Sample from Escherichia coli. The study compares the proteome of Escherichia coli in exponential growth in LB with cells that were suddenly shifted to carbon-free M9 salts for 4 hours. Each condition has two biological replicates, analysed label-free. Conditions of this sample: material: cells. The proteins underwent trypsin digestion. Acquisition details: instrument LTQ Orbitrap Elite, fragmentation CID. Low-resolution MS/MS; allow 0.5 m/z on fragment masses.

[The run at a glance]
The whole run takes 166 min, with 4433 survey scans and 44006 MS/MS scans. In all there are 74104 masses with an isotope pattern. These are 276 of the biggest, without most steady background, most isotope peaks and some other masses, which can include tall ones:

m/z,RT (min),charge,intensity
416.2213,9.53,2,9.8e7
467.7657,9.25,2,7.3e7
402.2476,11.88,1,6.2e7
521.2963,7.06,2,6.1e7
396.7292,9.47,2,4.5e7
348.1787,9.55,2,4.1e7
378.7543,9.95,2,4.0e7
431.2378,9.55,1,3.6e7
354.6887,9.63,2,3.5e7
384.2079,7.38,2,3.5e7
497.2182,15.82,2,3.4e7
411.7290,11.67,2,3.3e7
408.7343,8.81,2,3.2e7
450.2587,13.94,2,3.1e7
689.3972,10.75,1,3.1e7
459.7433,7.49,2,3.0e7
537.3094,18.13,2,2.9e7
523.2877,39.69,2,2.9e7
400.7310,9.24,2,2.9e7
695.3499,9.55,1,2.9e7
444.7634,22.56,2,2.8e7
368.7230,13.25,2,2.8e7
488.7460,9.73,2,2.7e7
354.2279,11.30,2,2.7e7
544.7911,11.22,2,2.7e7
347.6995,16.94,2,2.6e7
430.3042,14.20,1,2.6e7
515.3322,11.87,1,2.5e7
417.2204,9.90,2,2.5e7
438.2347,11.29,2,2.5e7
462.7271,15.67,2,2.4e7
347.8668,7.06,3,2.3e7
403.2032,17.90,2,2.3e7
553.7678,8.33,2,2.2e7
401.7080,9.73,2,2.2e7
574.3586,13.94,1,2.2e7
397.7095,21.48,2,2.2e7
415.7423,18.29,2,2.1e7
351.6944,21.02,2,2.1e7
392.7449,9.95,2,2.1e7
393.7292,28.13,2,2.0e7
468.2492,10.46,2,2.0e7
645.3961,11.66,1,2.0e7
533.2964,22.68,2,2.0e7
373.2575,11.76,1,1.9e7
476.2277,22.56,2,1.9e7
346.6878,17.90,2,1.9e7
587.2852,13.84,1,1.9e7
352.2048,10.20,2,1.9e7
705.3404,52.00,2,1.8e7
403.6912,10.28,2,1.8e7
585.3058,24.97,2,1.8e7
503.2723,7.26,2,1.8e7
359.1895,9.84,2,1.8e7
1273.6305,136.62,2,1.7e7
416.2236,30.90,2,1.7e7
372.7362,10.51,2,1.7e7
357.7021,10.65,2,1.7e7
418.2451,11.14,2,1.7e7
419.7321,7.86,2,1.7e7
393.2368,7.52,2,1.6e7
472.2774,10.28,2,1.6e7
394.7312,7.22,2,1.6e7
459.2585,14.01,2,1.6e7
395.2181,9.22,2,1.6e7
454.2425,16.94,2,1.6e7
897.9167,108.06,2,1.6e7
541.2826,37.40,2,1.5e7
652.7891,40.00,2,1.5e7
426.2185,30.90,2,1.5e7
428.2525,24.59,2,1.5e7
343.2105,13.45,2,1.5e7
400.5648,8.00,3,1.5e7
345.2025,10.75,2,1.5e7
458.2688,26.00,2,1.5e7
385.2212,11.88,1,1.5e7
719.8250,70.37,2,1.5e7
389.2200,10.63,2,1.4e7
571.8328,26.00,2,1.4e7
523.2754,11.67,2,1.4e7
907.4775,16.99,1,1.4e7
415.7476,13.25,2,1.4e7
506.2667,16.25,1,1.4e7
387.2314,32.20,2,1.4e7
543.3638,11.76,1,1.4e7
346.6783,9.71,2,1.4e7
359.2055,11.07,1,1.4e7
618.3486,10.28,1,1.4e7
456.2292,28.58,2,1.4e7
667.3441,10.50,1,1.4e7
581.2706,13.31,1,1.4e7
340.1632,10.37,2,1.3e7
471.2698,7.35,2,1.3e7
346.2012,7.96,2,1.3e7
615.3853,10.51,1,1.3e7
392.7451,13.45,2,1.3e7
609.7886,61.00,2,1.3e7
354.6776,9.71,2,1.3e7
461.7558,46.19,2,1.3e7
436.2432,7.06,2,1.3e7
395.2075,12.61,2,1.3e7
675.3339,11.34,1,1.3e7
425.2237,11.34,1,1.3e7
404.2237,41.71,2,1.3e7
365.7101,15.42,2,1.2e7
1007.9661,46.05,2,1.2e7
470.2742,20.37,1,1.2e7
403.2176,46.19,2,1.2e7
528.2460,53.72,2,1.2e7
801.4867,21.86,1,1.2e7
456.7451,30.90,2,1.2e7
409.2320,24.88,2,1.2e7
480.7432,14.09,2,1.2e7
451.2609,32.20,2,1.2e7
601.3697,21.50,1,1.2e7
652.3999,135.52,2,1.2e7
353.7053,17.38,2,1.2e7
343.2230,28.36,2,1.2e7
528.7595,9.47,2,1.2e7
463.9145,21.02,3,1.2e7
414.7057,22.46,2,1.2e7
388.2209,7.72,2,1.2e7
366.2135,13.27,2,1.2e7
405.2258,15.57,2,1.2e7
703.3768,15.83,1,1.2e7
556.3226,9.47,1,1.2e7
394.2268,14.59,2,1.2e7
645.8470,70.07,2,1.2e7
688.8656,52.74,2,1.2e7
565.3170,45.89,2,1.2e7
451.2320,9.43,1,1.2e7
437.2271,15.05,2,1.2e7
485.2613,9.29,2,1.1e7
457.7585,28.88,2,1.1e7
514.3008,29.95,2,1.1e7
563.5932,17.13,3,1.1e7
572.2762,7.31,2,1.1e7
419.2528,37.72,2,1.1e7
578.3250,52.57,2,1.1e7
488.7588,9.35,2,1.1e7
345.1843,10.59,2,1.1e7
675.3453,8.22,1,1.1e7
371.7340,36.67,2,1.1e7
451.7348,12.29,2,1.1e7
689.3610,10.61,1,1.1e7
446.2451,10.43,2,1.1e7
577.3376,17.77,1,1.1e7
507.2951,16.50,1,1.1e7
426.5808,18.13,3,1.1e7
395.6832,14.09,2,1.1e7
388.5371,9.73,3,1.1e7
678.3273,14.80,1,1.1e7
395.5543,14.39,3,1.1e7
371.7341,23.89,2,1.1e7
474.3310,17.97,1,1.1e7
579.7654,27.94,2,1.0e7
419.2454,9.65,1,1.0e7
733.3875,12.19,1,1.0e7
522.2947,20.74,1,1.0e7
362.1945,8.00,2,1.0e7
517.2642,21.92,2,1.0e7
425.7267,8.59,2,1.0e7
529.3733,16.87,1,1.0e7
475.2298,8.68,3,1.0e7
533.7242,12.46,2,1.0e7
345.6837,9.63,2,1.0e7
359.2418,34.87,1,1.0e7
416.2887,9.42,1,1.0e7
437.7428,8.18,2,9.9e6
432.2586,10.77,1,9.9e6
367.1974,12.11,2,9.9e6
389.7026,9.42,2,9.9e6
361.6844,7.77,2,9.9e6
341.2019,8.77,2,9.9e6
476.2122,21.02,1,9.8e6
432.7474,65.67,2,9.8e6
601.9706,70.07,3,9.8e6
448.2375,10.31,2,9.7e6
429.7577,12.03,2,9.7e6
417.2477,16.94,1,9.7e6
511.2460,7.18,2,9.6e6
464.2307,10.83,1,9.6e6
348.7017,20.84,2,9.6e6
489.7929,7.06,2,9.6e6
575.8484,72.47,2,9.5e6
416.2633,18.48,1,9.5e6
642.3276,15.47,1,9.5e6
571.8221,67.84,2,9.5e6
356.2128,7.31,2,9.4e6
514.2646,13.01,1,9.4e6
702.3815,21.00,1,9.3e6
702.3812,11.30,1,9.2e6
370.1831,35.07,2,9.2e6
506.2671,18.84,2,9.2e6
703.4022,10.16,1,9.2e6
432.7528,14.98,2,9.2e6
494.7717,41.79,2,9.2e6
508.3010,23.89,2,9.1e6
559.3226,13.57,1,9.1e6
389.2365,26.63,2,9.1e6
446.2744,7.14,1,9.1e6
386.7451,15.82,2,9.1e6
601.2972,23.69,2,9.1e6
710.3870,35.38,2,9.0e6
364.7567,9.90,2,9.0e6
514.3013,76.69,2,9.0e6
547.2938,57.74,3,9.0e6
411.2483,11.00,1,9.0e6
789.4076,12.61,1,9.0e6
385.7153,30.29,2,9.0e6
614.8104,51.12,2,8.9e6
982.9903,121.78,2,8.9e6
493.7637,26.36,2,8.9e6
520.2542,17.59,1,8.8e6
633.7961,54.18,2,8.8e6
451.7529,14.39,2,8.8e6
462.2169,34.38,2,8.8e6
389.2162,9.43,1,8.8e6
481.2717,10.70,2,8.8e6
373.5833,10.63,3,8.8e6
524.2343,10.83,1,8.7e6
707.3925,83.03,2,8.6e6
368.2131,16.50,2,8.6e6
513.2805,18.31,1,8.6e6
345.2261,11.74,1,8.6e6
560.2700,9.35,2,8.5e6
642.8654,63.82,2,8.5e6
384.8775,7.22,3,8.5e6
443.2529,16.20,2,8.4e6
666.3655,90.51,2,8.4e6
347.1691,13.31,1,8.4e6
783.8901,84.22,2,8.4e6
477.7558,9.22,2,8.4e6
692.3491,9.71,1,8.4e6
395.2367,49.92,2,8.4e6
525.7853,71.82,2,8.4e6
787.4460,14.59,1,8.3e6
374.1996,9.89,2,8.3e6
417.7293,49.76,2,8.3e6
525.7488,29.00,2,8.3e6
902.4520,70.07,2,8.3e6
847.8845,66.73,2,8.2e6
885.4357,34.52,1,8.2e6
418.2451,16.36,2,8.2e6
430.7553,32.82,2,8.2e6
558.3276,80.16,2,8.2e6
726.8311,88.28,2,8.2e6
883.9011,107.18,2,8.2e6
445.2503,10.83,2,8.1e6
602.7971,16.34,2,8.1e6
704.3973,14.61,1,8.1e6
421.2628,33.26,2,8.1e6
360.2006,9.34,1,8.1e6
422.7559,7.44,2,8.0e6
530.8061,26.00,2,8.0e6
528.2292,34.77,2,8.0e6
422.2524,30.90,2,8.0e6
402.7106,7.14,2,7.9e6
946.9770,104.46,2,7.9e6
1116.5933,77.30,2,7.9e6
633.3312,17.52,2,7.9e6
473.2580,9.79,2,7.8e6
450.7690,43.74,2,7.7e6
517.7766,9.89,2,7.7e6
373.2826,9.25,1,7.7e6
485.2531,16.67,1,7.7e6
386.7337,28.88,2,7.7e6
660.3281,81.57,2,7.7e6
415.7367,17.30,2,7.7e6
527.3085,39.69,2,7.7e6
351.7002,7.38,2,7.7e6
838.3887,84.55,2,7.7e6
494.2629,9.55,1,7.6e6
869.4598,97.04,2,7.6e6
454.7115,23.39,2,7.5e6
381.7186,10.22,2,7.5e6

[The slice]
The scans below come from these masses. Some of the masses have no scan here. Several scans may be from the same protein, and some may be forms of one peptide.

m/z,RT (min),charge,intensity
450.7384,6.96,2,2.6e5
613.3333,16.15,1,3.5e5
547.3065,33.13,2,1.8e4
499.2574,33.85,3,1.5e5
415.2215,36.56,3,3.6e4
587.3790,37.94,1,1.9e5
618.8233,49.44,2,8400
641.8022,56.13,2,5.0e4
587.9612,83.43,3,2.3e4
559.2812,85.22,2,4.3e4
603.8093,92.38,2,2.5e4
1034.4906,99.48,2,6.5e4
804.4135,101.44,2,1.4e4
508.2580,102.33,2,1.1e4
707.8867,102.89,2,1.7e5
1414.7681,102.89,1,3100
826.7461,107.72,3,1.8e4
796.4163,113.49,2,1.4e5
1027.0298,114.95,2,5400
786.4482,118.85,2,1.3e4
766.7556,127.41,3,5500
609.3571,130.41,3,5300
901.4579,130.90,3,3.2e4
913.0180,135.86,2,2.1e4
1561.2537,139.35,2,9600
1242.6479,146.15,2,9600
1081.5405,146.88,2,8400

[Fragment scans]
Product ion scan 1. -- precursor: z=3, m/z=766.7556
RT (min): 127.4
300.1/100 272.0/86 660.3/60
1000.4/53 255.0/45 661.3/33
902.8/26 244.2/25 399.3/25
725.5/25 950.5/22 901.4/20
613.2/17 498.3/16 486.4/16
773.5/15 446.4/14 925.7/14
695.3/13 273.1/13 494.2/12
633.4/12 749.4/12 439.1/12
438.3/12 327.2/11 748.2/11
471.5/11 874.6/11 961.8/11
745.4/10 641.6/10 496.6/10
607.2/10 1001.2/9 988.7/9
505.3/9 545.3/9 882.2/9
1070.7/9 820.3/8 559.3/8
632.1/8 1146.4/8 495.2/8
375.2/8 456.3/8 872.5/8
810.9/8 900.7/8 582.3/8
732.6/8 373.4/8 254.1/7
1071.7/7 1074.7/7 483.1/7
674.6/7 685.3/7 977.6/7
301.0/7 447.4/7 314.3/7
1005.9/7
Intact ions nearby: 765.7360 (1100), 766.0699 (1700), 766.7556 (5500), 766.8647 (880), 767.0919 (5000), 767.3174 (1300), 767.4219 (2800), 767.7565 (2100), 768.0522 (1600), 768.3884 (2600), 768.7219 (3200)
What each peak is: 446.4 is y4, 559.3 is y5 +L, 660.3 is y6 +T, 773.5 is y7 +I, 901.4 is y16^2+, 950.5 is y17^2+ +V, 1000.4 is y18^2+ +V, 300.1 is b2 +WL, 399.3 is b3 +V, 498.3 is b4 +V, 1070.7 is b9, 820.3 is b14^2+, 810.9 is b14-18^2+, 272.0 is a2, 661.3 is y6 isotope, 1071.7 is b9 isotope
Assignment: WLVVDEVTQPTKEITLEAAR [99%]
Protein: Transcription termination/antitermination protein NusA (nusA, P0AFF8)

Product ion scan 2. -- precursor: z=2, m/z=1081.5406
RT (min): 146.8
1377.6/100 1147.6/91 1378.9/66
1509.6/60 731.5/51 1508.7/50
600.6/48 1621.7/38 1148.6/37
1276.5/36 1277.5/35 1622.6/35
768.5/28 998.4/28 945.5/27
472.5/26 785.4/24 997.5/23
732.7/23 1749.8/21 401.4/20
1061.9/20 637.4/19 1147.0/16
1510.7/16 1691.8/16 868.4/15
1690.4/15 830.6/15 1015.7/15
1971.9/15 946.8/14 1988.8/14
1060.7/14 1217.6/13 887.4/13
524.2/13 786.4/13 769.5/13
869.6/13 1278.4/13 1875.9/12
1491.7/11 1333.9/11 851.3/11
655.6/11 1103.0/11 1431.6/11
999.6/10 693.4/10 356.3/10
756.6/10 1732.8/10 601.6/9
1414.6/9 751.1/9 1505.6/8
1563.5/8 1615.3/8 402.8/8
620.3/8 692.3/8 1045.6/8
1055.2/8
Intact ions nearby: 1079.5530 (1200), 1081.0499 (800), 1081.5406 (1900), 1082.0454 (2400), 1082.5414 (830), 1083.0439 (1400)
What each peak is: 401.4 is y3 +LIR, 472.5 is y4 +A, 600.6 is y5 +Q, 731.5 is y6 +M, 830.6 is y7 +V, 945.5 is y8 +D, 1060.7 is y9 +D, 1147.6 is y10 +S, 1276.5 is y11 +E, 1377.6 is y12 +T, 1508.7 is y13 +M, 1621.7 is y14 +L, 1749.8 is y15 +Q, 785.4 is b7, 1015.7 is b9 +TE, 1217.6 is b11 +SD, 1431.6 is b13 +DV, 1491.7 is y13-17, 1732.8 is y15-17, 524.2 is b5-17, 637.4 is b6-17, 768.5 is b7-17, 868.4 is b8-18, 997.5 is b9-18, 998.4 is b9-17, 1414.6 is b13-17, 601.6 is y5 isotope, 732.7 is y6 isotope, 769.5 is b7-17 isotope, 786.4 is b7 isotope, 999.6 is b9-17 isotope, 1148.6 is y10 isotope, 1277.5 is y11 isotope, 1622.6 is y14 isotope
Assignment: GNQLQLMTESDDVMQALIR [99%]
Protein: Cardiolipin synthase A (clsA, Q8XCC6)

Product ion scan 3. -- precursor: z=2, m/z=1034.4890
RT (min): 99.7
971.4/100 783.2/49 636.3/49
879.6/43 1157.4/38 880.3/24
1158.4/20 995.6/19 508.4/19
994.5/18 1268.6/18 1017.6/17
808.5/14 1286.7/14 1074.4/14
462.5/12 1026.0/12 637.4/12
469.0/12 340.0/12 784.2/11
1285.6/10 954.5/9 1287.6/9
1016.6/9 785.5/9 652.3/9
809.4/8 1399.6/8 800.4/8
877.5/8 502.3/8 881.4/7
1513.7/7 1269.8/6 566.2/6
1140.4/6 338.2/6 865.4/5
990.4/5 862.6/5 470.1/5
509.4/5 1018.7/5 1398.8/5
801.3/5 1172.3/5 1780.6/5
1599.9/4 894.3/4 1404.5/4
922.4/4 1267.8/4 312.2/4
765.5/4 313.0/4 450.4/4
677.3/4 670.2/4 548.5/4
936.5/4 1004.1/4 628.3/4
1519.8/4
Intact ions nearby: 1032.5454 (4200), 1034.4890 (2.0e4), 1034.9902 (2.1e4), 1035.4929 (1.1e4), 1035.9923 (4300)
What each peak is: 338.2 is y2 +YR, 508.4 is y4 +GI, 636.3 is y5 +K, 808.5 is y7 +GD, 879.6 is y8 +A, 994.5 is y9 +D, 1157.4 is y10 +Y, 1285.6 is y11 +Q, 1398.8 is y12 +L, 340.0 is b3 +(-17.03)-QDI, 469.0 is b4 +E, 670.2 is b6 +SN, 783.2 is b7 +L, 1074.4 is b9 +QY, 1140.4 is y10-17, 1268.6 is y11-17, 652.3 is b6-18, 894.3 is b8-17, 1172.3 is b10-17, 312.2 is a3, 1404.5 is a13, 470.1 is b4 isotope, 509.4 is y4 isotope, 637.4 is y5 isotope, 784.2 is b7 isotope, 809.4 is y7 isotope, 1158.4 is y10 isotope, 1269.8 is y11-17 isotope
Assignment: (-17.03)-QDIESNLQYDAGDKGIYR [99%]
Protein: Glutamine--fructose-6-phosphate aminotransferase [isomerizing] (glmS, Q8XEG2)

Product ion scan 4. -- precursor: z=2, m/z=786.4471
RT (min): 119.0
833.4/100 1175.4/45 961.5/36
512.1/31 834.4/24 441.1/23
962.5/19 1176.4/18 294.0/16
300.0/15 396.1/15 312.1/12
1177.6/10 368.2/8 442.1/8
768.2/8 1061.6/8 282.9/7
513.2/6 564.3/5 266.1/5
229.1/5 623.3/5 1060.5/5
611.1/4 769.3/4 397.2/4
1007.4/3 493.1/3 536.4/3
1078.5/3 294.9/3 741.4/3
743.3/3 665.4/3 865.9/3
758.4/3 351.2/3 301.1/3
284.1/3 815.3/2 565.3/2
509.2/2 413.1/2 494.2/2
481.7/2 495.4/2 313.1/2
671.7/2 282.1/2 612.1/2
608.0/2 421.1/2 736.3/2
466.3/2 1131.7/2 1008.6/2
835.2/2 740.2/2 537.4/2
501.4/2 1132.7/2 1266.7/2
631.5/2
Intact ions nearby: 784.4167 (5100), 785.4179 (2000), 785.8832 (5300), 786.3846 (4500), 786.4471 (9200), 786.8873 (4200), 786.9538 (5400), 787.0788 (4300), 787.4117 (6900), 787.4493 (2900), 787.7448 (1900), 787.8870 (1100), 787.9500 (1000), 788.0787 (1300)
What each peak is: 623.3 is y5, 833.4 is y7 +PL, 961.5 is y8 +K, 1060.5 is y9 +V, 312.1 is b3 +(-17.03)-QTV, 441.1 is b4 +E, 512.1 is b5 +A, 611.1 is b6 +V, 815.3 is y7-18, 294.0 is b3-18, 413.1 is a4, 442.1 is b4 isotope, 513.2 is b5 isotope, 612.1 is b6 isotope, 834.4 is y7 isotope, 962.5 is y8 isotope
Assignment: (-17.03)-QTVEAVKPLSFTLR [99%]
Protein: Putrescine export system ATP-binding protein SapF (sapF, P0AAH8)

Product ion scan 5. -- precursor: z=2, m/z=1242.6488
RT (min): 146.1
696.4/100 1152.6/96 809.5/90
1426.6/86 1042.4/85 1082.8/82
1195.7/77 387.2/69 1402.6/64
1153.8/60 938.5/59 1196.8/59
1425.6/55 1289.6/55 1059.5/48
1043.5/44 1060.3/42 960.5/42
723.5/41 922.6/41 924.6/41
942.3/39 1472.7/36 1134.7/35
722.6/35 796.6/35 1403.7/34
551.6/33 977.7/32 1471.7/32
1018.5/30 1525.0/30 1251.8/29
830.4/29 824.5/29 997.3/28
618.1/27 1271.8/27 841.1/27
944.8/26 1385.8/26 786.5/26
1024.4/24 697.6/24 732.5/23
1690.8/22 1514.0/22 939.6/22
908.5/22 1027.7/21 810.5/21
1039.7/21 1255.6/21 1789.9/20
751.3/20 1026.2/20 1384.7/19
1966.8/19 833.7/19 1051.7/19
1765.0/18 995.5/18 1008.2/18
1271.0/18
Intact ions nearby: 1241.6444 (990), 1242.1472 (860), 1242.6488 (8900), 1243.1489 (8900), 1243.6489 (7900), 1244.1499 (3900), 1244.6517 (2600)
What each peak is: 387.2 is y4, 696.4 is y7 +PLV, 824.5 is y8 +K, 938.5 is y9 +N, 995.5 is y10 +G, 1195.7 is y12 +LS, 1525.0 is y15 +VTE, 618.1 is b6, 960.5 is b9 +NDL, 1059.5 is b10 +V, 1289.6 is b12 +TE, 1402.6 is b13 +L, 830.4 is b8-17, 942.3 is b9-18, 1042.4 is b10-17, 1384.7 is b13-18, 1472.7 is b14-17, 939.6 is y9 isotope, 1043.5 is b10-17 isotope, 1196.8 is y12 isotope, 1403.7 is b13 isotope
Assignment: NMSDGINDLVTELSGNKPLVIPAS [90%]
Protein: D-alanyl-D-alanine-carboxypeptidase/endopeptidase AmpH (ampH, P0AD71)

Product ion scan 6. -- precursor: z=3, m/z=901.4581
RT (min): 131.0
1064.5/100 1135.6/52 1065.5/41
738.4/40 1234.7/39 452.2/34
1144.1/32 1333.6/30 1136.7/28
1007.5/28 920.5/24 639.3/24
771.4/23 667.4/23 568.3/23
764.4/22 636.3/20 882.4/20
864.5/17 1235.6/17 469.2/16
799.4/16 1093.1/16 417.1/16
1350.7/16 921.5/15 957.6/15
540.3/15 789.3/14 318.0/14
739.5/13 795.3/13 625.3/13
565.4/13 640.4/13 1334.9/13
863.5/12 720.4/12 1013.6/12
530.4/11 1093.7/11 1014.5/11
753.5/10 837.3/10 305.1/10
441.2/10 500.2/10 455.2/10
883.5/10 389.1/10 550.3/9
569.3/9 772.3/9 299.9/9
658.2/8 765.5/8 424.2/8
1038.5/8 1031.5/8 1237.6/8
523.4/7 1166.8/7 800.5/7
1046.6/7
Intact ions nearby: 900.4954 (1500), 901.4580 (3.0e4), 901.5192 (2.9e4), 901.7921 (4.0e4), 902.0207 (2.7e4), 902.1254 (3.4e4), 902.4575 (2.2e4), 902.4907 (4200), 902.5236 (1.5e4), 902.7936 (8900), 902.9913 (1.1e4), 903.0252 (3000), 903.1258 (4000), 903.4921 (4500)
What each peak is: none
Assignment: not identified

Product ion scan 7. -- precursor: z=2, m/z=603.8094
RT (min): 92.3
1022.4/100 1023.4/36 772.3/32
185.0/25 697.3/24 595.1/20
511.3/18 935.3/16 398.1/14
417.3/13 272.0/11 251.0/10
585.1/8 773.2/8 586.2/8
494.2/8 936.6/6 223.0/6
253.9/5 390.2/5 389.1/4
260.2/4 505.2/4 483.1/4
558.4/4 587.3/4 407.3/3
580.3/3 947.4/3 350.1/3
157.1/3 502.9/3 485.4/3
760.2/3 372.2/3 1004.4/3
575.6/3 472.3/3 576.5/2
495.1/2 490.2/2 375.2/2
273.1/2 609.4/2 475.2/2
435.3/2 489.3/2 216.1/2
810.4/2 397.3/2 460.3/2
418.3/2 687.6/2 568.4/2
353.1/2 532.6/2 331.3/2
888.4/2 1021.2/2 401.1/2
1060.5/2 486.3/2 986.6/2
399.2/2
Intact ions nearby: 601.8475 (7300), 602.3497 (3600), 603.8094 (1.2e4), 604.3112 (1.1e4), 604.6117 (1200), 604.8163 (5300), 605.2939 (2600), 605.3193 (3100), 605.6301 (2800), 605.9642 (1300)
What each peak is: 260.2 is y2 +LK, 494.2 is y4 +YA, 772.3 is y6 +YD, 935.3 is y7 +Y, 1022.4 is y8 +S, 185.0 is b2 +AI, 272.0 is b3 +S, 435.3 is b4 +Y, 947.4 is b8, 1004.4 is y8-18, 417.3 is b4-18, 157.1 is a2, 418.3 is b4-18 isotope, 495.1 is y4 isotope, 773.2 is y6 isotope, 1023.4 is y8 isotope
Assignment: AISYYDYALK [99%]
Protein: Protease 4 (sppA, P08395)

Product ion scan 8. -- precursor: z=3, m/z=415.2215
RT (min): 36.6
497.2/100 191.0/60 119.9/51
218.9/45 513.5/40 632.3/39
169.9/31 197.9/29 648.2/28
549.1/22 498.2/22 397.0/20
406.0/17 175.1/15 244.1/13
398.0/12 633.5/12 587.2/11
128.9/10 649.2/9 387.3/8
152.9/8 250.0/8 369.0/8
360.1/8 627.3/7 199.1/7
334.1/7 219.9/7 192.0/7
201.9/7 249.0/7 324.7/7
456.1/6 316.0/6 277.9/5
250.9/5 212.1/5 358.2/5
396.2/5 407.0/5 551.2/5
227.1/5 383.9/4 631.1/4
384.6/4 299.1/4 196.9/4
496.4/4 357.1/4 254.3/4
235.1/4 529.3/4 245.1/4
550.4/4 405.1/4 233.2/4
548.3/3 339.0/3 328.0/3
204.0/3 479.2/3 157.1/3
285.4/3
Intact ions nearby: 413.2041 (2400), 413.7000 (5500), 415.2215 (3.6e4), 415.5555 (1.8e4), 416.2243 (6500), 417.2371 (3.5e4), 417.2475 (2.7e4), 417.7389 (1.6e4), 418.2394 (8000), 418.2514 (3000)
What each peak is: 244.1 is y2 +PK, 497.2 is y4 +PR, 513.5 is y9^2+, 218.9 is b2 +FA, 334.1 is b3 +D, 648.2 is b6 +EQG, 191.0 is a2, 549.1 is b10^2+ or y10^2+, 119.9 is imm. F, 498.2 is y4 isotope, 649.2 is b6 isotope
Assignment: FADEQGVPRPK [99%]
Protein: HTH-type transcriptional regulatory protein TyrR (tyrR, P07604)

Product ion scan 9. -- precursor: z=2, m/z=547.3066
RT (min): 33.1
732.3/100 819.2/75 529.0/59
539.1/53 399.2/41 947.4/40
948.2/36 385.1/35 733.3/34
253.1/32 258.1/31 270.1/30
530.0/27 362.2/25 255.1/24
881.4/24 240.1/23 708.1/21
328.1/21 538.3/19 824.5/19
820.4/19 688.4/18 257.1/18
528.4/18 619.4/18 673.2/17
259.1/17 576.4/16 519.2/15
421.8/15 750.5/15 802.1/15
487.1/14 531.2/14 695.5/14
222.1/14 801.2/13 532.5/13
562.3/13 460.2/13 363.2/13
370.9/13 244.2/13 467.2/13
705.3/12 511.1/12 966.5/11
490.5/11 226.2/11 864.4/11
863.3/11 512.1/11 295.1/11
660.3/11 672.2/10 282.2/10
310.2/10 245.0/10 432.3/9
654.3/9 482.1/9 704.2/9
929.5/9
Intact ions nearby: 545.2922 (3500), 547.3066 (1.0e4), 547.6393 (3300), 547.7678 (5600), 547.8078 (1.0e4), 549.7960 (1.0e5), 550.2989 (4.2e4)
What each peak is: 362.2 is y3 +SQK, 270.1 is b2 +LR, 399.2 is b3 +E, 562.3 is b4 +Y, 732.3 is b6 +GL, 947.4 is b8 +SQ, 257.1 is y2-18, 253.1 is b2-17, 929.5 is b8-18, 538.3 is prec-18^2+, 539.1 is prec-17^2+, 733.3 is b6 isotope
Assignment: LREYGLSQK [99%]
Protein: HTH-type transcriptional regulatory protein TyrR (tyrR, P07604)

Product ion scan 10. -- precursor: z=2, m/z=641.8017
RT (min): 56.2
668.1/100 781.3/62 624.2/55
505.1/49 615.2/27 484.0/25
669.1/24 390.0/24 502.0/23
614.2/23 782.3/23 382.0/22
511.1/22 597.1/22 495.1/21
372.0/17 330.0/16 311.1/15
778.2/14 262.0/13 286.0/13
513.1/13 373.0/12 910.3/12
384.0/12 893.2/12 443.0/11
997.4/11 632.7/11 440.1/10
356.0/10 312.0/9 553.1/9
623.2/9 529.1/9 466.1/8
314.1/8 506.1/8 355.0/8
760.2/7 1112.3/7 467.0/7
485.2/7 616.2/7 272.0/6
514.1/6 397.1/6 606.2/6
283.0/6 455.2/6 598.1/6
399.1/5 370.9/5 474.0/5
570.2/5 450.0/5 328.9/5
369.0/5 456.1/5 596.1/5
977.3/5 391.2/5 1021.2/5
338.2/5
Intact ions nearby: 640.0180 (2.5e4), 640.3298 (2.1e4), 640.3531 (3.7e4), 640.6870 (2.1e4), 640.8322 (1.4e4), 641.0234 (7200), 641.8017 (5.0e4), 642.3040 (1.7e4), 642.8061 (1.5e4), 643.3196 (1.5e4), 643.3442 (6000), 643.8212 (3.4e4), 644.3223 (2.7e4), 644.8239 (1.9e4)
What each peak is: 262.0 is y2 +SR, 390.0 is y3 +Q, 505.1 is y4 +D, 668.1 is y5 +Y, 781.3 is y6 +L, 910.3 is y7 +E, 997.4 is y8 +S, 1112.3 is y9 +D, 286.0 is b3 +LGD, 502.0 is b5 +SE, 615.2 is b6 +L, 778.2 is b7 +Y, 893.2 is b8 +D, 1021.2 is b9 +Q, 372.0 is y3-18, 355.0 is b4-18, 356.0 is b4-17, 484.0 is b5-18, 597.1 is b6-18, 760.2 is b7-18, 632.7 is prec-18^2+, 506.1 is y4 isotope, 598.1 is b6-18 isotope, 616.2 is b6 isotope, 669.1 is y5 isotope, 782.3 is y6 isotope
Assignment: LGDSELYDQSR [99%]
Protein: Probable ATP-binding protein YheS (yheS, P63390)

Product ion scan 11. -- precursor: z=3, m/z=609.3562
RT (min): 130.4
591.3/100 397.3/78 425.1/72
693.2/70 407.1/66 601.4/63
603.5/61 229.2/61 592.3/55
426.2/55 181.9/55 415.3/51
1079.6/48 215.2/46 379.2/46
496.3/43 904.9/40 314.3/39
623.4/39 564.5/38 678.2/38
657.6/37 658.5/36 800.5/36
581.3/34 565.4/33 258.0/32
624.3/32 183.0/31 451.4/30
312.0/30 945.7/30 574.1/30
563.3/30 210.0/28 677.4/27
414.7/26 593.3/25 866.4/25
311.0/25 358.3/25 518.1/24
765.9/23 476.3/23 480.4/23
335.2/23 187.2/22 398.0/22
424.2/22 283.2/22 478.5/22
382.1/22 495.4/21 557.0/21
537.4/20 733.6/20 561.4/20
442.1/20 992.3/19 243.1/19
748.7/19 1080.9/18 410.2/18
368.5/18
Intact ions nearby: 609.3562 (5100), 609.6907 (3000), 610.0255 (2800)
What each peak is: 601.4 is y5, 414.7 is y7^2+ +VK, 358.3 is y9^3+ +ED, 657.6 is y11^2+ +QL, 693.2 is y12^2+ +A, 210.0 is b2-18, 424.2 is b4-18, 495.4 is b5-18, 765.9 is b14-18^2+, 442.1 is b4 or b8^2+, 603.5 is prec-18^3+
Assignment: QVTIAQLEDVKPLLMK [90%]
Protein: High-affinity zinc uptake system protein ZnuA (znuA, P39172)

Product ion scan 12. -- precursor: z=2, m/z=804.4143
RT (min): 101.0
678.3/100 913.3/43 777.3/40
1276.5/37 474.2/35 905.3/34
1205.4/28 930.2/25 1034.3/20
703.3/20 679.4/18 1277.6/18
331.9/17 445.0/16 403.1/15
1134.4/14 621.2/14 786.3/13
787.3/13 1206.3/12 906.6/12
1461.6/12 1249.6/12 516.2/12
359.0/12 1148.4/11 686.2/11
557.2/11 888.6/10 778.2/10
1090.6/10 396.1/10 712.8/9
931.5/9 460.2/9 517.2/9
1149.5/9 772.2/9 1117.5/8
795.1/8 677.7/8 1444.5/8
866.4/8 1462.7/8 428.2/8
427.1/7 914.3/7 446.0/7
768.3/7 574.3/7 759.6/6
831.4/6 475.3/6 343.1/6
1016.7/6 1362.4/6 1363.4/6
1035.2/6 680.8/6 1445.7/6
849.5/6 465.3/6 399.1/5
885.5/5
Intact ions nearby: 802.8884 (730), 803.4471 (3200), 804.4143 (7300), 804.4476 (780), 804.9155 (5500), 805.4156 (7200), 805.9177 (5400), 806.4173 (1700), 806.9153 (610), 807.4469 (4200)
What each peak is: 359.0 is y3 +LVK, 474.2 is y4 +D, 621.2 is y5 +F, 678.3 is y6 +G, 777.3 is y7 +V, 905.3 is y8 +Q, 1034.3 is y9 +E, 1148.4 is y10 +N, 1205.4 is y11 +G, 1276.5 is y12 +A, 331.9 is b3 +ALM(+15.99), 403.1 is b4 +A, 460.2 is b5 +G, 574.3 is b6 +N, 831.4 is b8 +EQ, 930.2 is b9 +V, 1134.4 is b11 +GF, 1249.6 is b12 +D, 1362.4 is b13 +L, 1461.6 is b14 +V, 557.2 is b6-17, 686.2 is b7-17, 913.3 is b9-17, 1117.5 is b11-17, 1444.5 is b14-17, 703.3 is b7 or y13-18^2+, 795.1 is prec-18^2+, 475.3 is y4 isotope, 679.4 is y6 isotope, 778.2 is y7 isotope, 914.3 is b9-17 isotope, 1035.2 is y9 isotope, 1149.5 is y10 isotope, 1206.3 is y11 isotope, 1277.6 is y12 isotope, 1363.4 is b13 isotope, 1445.7 is b14-17 isotope, 1462.7 is b14 isotope
Assignment: ALM(+15.99)AGNEQVGFDLVK [99%]
Protein: Deoxyribose-phosphate aldolase (deoC, P0A6L0)

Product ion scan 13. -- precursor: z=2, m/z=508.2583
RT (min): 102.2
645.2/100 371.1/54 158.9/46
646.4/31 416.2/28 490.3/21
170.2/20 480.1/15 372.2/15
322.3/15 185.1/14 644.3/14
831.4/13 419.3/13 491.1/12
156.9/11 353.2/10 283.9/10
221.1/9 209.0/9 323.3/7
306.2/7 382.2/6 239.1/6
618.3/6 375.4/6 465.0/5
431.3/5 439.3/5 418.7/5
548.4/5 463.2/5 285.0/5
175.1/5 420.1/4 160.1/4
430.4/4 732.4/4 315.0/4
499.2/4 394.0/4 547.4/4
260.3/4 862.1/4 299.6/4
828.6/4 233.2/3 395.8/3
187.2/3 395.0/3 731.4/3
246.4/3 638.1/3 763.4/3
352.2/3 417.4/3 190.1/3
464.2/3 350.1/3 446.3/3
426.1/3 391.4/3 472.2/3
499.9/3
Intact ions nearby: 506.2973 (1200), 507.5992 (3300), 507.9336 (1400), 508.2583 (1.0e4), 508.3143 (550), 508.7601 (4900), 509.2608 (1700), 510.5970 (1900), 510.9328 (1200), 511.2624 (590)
What each peak is: 175.1 is y1 +R, 306.2 is y2 +M, 419.3 is y3 +L, 548.4 is y4 +E, 645.2 is y5 +P, 831.4 is y6 +W, 416.2 is y6^2+, 185.1 is b2 +SP, 371.1 is b3 +W, 353.2 is b3-18, 156.9 is a2 or y1-18, 158.9 is imm. W, 372.2 is b3 isotope, 646.4 is y5 isotope
Assignment: SPWPELMR [99%]
Protein: Cardiolipin synthase A (clsA, Q8XCC6)

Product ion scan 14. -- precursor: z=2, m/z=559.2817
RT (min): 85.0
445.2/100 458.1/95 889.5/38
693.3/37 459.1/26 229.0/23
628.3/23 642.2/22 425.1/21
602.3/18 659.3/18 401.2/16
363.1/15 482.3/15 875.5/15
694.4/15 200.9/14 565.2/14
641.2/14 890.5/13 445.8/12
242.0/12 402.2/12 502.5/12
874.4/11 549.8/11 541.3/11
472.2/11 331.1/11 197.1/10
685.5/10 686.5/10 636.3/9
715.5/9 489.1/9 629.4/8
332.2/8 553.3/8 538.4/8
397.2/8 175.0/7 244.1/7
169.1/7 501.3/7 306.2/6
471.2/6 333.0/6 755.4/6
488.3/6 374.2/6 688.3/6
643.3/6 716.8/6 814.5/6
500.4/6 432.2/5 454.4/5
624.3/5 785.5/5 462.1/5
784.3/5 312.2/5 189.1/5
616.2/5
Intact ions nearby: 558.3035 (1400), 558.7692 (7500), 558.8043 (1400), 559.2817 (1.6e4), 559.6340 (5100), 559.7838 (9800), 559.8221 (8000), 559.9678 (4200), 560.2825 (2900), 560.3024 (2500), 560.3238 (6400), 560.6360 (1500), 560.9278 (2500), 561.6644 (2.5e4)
What each peak is: 175.0 is y1 +R, 363.1 is y3 +GM, 462.1 is y4 +V, 565.2 is y5 +C, 636.3 is y6 +A, 693.3 is y7 +G, 889.5 is y9 +PV, 229.0 is b2 +ID, 425.1 is b4 +PV, 553.3 is b6 +GA, 755.4 is b8 +CV, 397.2 is a4, 628.3 is a7, 784.3 is a9, 445.2 is y9^2+ or y4-17, 694.4 is y7 isotope, 890.5 is y9 isotope
Assignment: IDPVGACVGMR [99%]
Protein: Transcription termination/antitermination protein NusA (nusA, P0AFF8)

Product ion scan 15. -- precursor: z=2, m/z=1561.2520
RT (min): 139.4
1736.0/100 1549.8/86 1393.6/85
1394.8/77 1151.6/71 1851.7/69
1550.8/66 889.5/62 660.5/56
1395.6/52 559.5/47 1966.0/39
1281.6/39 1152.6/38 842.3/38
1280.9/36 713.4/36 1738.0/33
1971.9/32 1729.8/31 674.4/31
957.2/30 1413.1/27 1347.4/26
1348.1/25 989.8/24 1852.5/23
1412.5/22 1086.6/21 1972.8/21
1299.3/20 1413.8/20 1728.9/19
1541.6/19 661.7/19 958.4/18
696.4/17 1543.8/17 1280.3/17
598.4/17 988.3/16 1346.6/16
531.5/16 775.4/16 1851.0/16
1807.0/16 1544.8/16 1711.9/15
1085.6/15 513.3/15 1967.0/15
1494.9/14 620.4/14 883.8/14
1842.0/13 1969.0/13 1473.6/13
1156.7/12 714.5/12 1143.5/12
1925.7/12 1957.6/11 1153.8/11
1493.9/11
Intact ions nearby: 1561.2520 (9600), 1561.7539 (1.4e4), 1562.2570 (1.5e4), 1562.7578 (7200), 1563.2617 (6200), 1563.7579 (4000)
What each peak is: 531.5 is y5, 660.5 is y6 +E, 775.4 is y7 +D, 889.5 is y8 +N, 1151.6 is y10 +YV, 1393.6 is y12 +LE, 1549.8 is y14 +GV, 1736.0 is y16 +SV, 1851.0 is y17 +D, 1966.0 is y18 +D, 1412.5 is y27^2+, 713.4 is b7, 1085.6 is b11, 1156.7 is b12 +A, 1473.6 is b15 +DDS, 1728.9 is b18 +VGV, 1842.0 is b19 +L, 696.4 is b7-17, 1711.9 is b18-17, 661.7 is y6 isotope, 714.5 is b7 isotope, 1152.6 is y10 isotope, 1394.8 is y12 isotope, 1550.8 is y14 isotope, 1967.0 is y18 isotope
Assignment: ANIMPGEPGFAADDSVGVLEYVNDEGVTVR [99%]
Protein: Uncharacterized oxidoreductase YhhX (yhhX, P46853)

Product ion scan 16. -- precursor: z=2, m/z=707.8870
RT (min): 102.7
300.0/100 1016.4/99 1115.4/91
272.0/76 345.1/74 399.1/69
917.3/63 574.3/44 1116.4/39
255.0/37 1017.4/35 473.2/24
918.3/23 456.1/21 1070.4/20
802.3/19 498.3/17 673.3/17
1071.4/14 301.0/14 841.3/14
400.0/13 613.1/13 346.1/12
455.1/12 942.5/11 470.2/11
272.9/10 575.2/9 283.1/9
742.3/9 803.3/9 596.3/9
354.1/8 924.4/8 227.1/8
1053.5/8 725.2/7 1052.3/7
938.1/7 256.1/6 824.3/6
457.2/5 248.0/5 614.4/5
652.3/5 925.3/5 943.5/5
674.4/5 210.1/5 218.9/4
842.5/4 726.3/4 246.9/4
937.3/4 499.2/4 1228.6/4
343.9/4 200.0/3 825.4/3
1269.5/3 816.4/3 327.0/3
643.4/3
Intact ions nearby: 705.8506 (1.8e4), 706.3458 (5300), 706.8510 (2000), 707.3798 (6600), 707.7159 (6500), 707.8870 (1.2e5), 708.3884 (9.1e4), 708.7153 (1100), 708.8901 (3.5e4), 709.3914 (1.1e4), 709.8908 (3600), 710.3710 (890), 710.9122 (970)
Against scan 1, this peptide measures about 883.49 Da lighter. Recurring here: that scan's b2, b3, b4 and b9.
What each peak is: 248.0 is y2 +TK, 345.1 is y3 +P, 473.2 is y4 +Q, 574.3 is y5 +T, 673.3 is y6 +V, 802.3 is y7 +E, 917.3 is y8 +D, 1016.4 is y9 +V, 1115.4 is y10 +V, 1228.6 is y11 +L, 300.0 is b2 +WL, 399.1 is b3 +V, 498.3 is b4 +V, 613.1 is b5 +D, 742.3 is b6 +E, 841.3 is b7 +V, 942.5 is b8 +T, 1070.4 is b9 +Q, 327.0 is y3-18, 455.1 is y4-18, 456.1 is y4-17, 725.2 is b6-17, 824.3 is b7-17, 924.4 is b8-18, 1052.3 is b9-18, 1053.5 is b9-17, 272.0 is a2, 470.2 is a4, 400.0 is b3 isotope, 457.2 is y4-17 isotope, 499.2 is b4 isotope, 575.2 is y5 isotope, 674.4 is y6 isotope, 726.3 is b6-17 isotope, 803.3 is y7 isotope, 825.4 is b7-17 isotope, 842.5 is b7 isotope, 918.3 is y8 isotope, 925.3 is b8-18 isotope, 943.5 is b8 isotope, 1017.4 is y9 isotope, 1071.4 is b9 isotope, 1116.4 is y10 isotope
Assignment: WLVVDEVTQPTK [99%]
Protein: Transcription termination/antitermination protein NusA (nusA, P0AFF8)

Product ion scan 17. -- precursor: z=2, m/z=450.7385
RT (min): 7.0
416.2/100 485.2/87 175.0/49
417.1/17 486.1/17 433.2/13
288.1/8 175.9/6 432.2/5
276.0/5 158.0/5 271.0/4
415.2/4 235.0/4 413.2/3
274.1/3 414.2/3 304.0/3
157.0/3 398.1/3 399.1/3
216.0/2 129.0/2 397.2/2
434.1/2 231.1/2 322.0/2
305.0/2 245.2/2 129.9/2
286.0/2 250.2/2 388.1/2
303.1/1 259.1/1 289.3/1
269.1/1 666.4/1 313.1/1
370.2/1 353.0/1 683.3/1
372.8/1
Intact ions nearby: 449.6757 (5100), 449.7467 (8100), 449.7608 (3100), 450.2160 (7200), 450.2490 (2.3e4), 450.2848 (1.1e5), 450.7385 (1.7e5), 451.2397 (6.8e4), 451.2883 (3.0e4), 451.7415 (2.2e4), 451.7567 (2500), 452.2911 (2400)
What each peak is: 175.0 is y1 +R, 416.2 is y4 +PGS, 415.2 is y8^2+, 485.2 is b5, 157.0 is y1-18, 158.0 is y1-17, 398.1 is y4-18, 417.1 is y4 isotope, 486.1 is b5 isotope
Assignment: AAARDPGSR [90%]
Protein: Transcription termination/antitermination protein NusA (nusA, P0AFF8)

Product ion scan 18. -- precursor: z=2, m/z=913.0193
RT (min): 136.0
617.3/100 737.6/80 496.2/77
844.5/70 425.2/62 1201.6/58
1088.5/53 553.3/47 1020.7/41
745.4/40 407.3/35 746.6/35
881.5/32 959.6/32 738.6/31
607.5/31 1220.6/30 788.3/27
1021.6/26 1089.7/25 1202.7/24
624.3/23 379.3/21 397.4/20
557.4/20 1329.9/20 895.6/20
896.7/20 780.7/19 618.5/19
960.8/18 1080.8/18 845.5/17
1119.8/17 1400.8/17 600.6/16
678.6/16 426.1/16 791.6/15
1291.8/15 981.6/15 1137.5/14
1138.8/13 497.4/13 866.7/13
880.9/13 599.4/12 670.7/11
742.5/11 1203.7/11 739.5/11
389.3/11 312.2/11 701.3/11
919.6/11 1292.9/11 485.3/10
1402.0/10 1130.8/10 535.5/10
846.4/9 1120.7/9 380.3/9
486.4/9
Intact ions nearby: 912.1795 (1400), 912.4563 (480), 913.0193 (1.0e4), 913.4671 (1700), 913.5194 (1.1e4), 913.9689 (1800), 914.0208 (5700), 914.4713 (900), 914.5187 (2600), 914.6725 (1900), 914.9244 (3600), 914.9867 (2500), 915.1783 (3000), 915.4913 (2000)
What each peak is: 407.3 is y3 +LM(+15.99)K, 617.3 is y5 +PL, 745.4 is y6 +K, 844.5 is y7 +V, 959.6 is y8 +D, 1088.5 is y9 +E, 1201.6 is y10 +L, 1329.9 is y11 +Q, 1400.8 is y12 +A, 312.2 is b3 +(-17.03)-QVT, 425.2 is b4 +I, 496.2 is b5 +A, 624.3 is b6 +Q, 737.6 is b7 +L, 981.6 is b9 +ED, 599.4 is y5-18, 426.1 is b4 isotope, 497.4 is b5 isotope, 618.5 is y5 isotope, 738.6 is b7 isotope, 845.5 is y7 isotope, 960.8 is y8 isotope, 1089.7 is y9 isotope, 1202.7 is y10 isotope
Assignment: (-17.03)-QVTIAQLEDVKPLLM(+15.99)K [99%]
Protein: High-affinity zinc uptake system protein ZnuA (znuA, P39172)

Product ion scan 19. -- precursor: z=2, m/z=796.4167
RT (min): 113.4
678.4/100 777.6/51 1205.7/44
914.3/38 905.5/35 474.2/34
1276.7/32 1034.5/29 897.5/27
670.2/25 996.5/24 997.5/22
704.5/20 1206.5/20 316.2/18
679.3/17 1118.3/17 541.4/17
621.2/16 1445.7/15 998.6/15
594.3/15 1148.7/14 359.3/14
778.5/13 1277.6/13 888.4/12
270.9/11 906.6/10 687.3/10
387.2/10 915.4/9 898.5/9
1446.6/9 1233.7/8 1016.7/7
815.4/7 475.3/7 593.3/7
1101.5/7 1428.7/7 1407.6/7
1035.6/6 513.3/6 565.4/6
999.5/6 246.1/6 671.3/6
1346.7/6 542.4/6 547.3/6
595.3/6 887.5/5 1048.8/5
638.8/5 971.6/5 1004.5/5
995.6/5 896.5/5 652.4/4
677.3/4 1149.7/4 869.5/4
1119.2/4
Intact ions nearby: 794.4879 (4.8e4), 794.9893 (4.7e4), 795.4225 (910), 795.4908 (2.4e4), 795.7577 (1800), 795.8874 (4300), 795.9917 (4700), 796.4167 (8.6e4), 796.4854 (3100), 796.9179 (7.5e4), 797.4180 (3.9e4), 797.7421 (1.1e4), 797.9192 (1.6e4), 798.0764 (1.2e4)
Relative to scan 12, the neutral mass is about 16.00 Da lighter. Shared peaks include that scan's y5, y6, y7, y8, y9, y10, y11 and y12. Moved by the same mass: that scan's b3 to 316.2, b4 to 387.2, b8 to 815.4, b9 to 914.3, b11 to 1118.3.
What each peak is: 246.1 is y2 +VK, 359.3 is y3 +L, 474.2 is y4 +D, 621.2 is y5 +F, 678.4 is y6 +G, 777.6 is y7 +V, 905.5 is y8 +Q, 1034.5 is y9 +E, 1148.7 is y10 +N, 1205.7 is y11 +G, 1276.7 is y12 +A, 638.8 is y12^2+, 1407.6 is y13 +M, 704.5 is y13^2+, 316.2 is b3 +ALM, 387.2 is b4 +A, 687.3 is b7 +GNE, 815.4 is b8 +Q, 914.3 is b9 +V, 971.6 is b10 +G, 1118.3 is b11 +F, 1233.7 is b12 +D, 1346.7 is b13 +L, 1445.7 is b14 +V, 887.5 is y8-18, 888.4 is y8-17, 1016.7 is y9-18, 594.3 is y11-18^2+, 541.4 is b6-17, 670.2 is b7-17, 896.5 is b9-18, 897.5 is b9-17, 1101.5 is b11-17, 1428.7 is b14-17, 475.3 is y4 isotope, 542.4 is b6-17 isotope, 671.3 is b7-17 isotope, 679.3 is y6 isotope, 778.5 is y7 isotope, 898.5 is b9-17 isotope, 906.6 is y8 isotope, 915.4 is b9 isotope, 1035.6 is y9 isotope, 1119.2 is b11 isotope, 1149.7 is y10 isotope, 1277.6 is y12 isotope, 1446.6 is b14 isotope
Assignment: ALMAGNEQVGFDLVK [99%]
Protein: Deoxyribose-phosphate aldolase (deoC, P0A6L0)

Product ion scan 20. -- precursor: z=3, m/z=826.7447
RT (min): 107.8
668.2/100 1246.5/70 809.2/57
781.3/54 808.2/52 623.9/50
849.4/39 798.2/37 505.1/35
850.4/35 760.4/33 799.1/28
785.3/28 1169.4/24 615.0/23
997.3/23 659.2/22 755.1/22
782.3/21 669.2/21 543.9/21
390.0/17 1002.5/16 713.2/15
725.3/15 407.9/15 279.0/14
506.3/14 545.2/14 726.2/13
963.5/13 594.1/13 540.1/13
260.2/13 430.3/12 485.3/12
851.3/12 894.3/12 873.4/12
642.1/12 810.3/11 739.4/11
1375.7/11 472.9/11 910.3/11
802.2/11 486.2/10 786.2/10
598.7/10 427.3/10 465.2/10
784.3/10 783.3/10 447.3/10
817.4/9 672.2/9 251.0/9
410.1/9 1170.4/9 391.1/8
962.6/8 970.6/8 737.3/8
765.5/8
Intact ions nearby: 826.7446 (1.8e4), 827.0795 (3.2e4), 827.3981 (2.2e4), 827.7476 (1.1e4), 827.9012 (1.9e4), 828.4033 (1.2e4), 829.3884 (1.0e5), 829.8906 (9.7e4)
Relative to scan 10, this peptide measures about 1195.62 Da heavier. The peaks in common include scan 10's y3, y4, y5, y6, y7 and y8.
What each peak is: 390.0 is y3 +QSR, 505.1 is y4 +D, 668.2 is y5 +Y, 781.3 is y6 +L, 910.3 is y7 +E, 997.3 is y8 +S, 1169.4 is y10 +GD, 540.1 is b5, 739.4 is b7 +AQ, 598.7 is b11^2+, 785.3 is b15^2+, 849.4 is b16^2+ +E, 410.1 is b4-17, 506.3 is y4 isotope, 669.2 is y5 isotope, 782.3 is y6 isotope, 1170.4 is y10 isotope
Assignment: LNAQLAQAEEKLGDSELYDQSR [99%]
Protein: Probable ATP-binding protein YheS (yheS, P63390)

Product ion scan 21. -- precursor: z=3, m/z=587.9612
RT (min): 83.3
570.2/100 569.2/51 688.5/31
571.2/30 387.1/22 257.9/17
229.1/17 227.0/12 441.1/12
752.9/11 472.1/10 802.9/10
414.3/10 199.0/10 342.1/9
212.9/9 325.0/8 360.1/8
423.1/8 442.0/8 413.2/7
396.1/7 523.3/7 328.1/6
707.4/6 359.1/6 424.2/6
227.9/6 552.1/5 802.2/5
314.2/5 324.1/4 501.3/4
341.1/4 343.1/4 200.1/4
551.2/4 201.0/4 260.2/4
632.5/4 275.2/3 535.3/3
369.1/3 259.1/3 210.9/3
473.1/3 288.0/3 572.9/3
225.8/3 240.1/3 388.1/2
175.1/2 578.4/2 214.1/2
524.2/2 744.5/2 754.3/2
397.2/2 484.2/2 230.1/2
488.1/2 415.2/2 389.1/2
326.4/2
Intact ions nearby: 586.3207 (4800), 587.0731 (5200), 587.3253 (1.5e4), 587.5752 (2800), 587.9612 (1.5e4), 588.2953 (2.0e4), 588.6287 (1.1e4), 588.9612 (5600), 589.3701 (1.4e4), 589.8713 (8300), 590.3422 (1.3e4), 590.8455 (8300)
What each peak is: 175.1 is y1 +R, 414.3 is y4 +PAA, 688.5 is y12^2+, 752.9 is y13^2+ +E, 257.9 is b3 +SAV, 387.1 is b4 +E, 229.1 is y2-17, 388.1 is b4 isotope, 415.2 is y4 isotope
Assignment: SAVEPFIRDDMSPAAR [99%]
Protein: Protease 4 (sppA, P08395)

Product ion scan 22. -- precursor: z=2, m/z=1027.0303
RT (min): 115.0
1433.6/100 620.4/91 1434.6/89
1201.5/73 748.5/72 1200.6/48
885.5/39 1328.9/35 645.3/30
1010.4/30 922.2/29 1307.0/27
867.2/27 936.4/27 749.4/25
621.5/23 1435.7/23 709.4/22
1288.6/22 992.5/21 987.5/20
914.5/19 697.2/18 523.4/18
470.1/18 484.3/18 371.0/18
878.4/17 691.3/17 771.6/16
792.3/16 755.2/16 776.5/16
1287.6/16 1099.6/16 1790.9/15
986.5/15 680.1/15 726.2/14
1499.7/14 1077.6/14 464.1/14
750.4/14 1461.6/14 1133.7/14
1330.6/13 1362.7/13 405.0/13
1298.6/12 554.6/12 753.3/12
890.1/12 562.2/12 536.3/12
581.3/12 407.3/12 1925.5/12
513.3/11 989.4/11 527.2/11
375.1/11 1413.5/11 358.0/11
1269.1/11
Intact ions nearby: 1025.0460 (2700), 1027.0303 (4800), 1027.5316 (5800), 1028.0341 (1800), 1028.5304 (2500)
What each peak is: 523.4 is y4, 620.4 is y5 +P, 691.3 is y6 +A, 748.5 is y7 +G, 885.5 is y8 +H, 986.5 is y9 +T, 1099.6 is y10 +I, 1200.6 is y11 +T, 1328.9 is y12 +Q, 1790.9 is y16, 562.2 is b5, 1362.7 is b12, 1433.6 is b13 +A, 936.4 is b8-18, 1287.6 is b11-18, 1288.6 is b11-17, 621.5 is y5 isotope, 749.4 is y7 isotope, 1434.6 is b13 isotope
Assignment: VYDALYQTITHGAPNYVK [99%]
Protein: Uncharacterized oxidoreductase YhhX (yhhX, P46853)

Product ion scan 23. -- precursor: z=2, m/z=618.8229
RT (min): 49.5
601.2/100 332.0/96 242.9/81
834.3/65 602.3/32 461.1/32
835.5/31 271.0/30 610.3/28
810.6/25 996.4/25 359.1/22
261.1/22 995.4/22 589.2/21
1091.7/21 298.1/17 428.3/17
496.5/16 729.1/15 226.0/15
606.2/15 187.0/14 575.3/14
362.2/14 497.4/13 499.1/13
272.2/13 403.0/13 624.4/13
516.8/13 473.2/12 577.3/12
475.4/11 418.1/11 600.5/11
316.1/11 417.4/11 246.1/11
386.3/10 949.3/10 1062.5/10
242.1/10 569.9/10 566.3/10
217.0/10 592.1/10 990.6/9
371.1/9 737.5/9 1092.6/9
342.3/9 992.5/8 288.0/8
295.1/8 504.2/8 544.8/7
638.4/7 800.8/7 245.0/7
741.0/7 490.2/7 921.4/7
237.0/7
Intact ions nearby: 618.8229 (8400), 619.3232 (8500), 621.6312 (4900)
What each peak is: 246.1 is y2 +AR, 359.1 is y3 +L, 624.4 is y5 +QH, 737.5 is y6 +I, 834.3 is y7 +P, 921.4 is y8 +S, 461.1 is y8^2+, 187.0 is b2 +AD, 316.1 is b3 +E, 403.0 is b4 +S, 1062.5 is b10, 298.1 is b3-18, 288.0 is a3, 496.5 is y4 or b9^2+, 835.5 is y7 isotope
Assignment: ADESPIQHLAR [99%]
Protein: Probable ATP-binding protein YheS (yheS, P63390)

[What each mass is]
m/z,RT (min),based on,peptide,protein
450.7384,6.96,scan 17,AAARDPGSR,nusA
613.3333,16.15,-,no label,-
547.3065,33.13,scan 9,LREYGLSQK,tyrR
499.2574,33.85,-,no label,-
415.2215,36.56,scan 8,FADEQGVPRPK,tyrR
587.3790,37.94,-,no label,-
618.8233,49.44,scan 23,ADESPIQHLAR,yheS
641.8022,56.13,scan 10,LGDSELYDQSR,yheS
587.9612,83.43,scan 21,SAVEPFIRDDMSPAAR,sppA
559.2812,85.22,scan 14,IDPVGACVGMR,nusA
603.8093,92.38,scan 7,AISYYDYALK,sppA
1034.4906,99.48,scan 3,(-17.03)-QDIESNLQYDAGDKGIYR,glmS
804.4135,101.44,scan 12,ALM(+15.99)AGNEQVGFDLVK,deoC
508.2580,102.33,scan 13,SPWPELMR,clsA
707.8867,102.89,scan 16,WLVVDEVTQPTK,nusA
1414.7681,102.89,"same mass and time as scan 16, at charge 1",WLVVDEVTQPTK,nusA
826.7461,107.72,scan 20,LNAQLAQAEEKLGDSELYDQSR,yheS
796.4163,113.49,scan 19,ALMAGNEQVGFDLVK,deoC
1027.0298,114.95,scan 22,VYDALYQTITHGAPNYVK,yhhX
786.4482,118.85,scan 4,(-17.03)-QTVEAVKPLSFTLR,sapF
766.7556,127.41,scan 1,WLVVDEVTQPTKEITLEAAR,nusA
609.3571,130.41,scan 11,QVTIAQLEDVKPLLMK,znuA
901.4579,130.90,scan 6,no label,-
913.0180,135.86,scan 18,(-17.03)-QVTIAQLEDVKPLLM(+15.99)K,znuA
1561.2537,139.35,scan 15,ANIMPGEPGFAADDSVGVLEYVNDEGVTVR,yhhX
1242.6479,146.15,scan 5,NMSDGINDLVTELSGNKPLVIPAS,ampH
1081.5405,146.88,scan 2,GNQLQLMTESDDVMQALIR,clsA

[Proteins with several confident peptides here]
- Scans 1, 14, 16 and 17: 4 peptides of Transcription termination/antitermination protein NusA (nusA, P0AFF8). These scans cover residues 62-81, 225-233 and 245-255 of its 495 residues.
- Scans 2 and 13: 2 peptides of Cardiolipin synthase A (clsA, Q8XCC6). These scans cover residues 118-136 and 190-197 of its 486 residues.
- Scans 7 and 21: 2 peptides of Protease 4 (sppA, P08395). These scans cover residues 210-225 and 310-319 of its 618 residues.
- Scans 8 and 9: 2 peptides of HTH-type transcriptional regulatory protein TyrR (tyrR, P07604). These scans cover residues 388-398 and 501-509 of its 513 residues.
- Scans 10, 20 and 23: 3 peptides of Probable ATP-binding protein YheS (yheS, P63390). These scans cover residues 390-400 and 574-595 of its 637 residues.
- Scans 15 and 22: 2 peptides of Uncharacterized oxidoreductase YhhX (yhhX, P46853). These scans cover residues 259-288 and 301-318 of its 345 residues.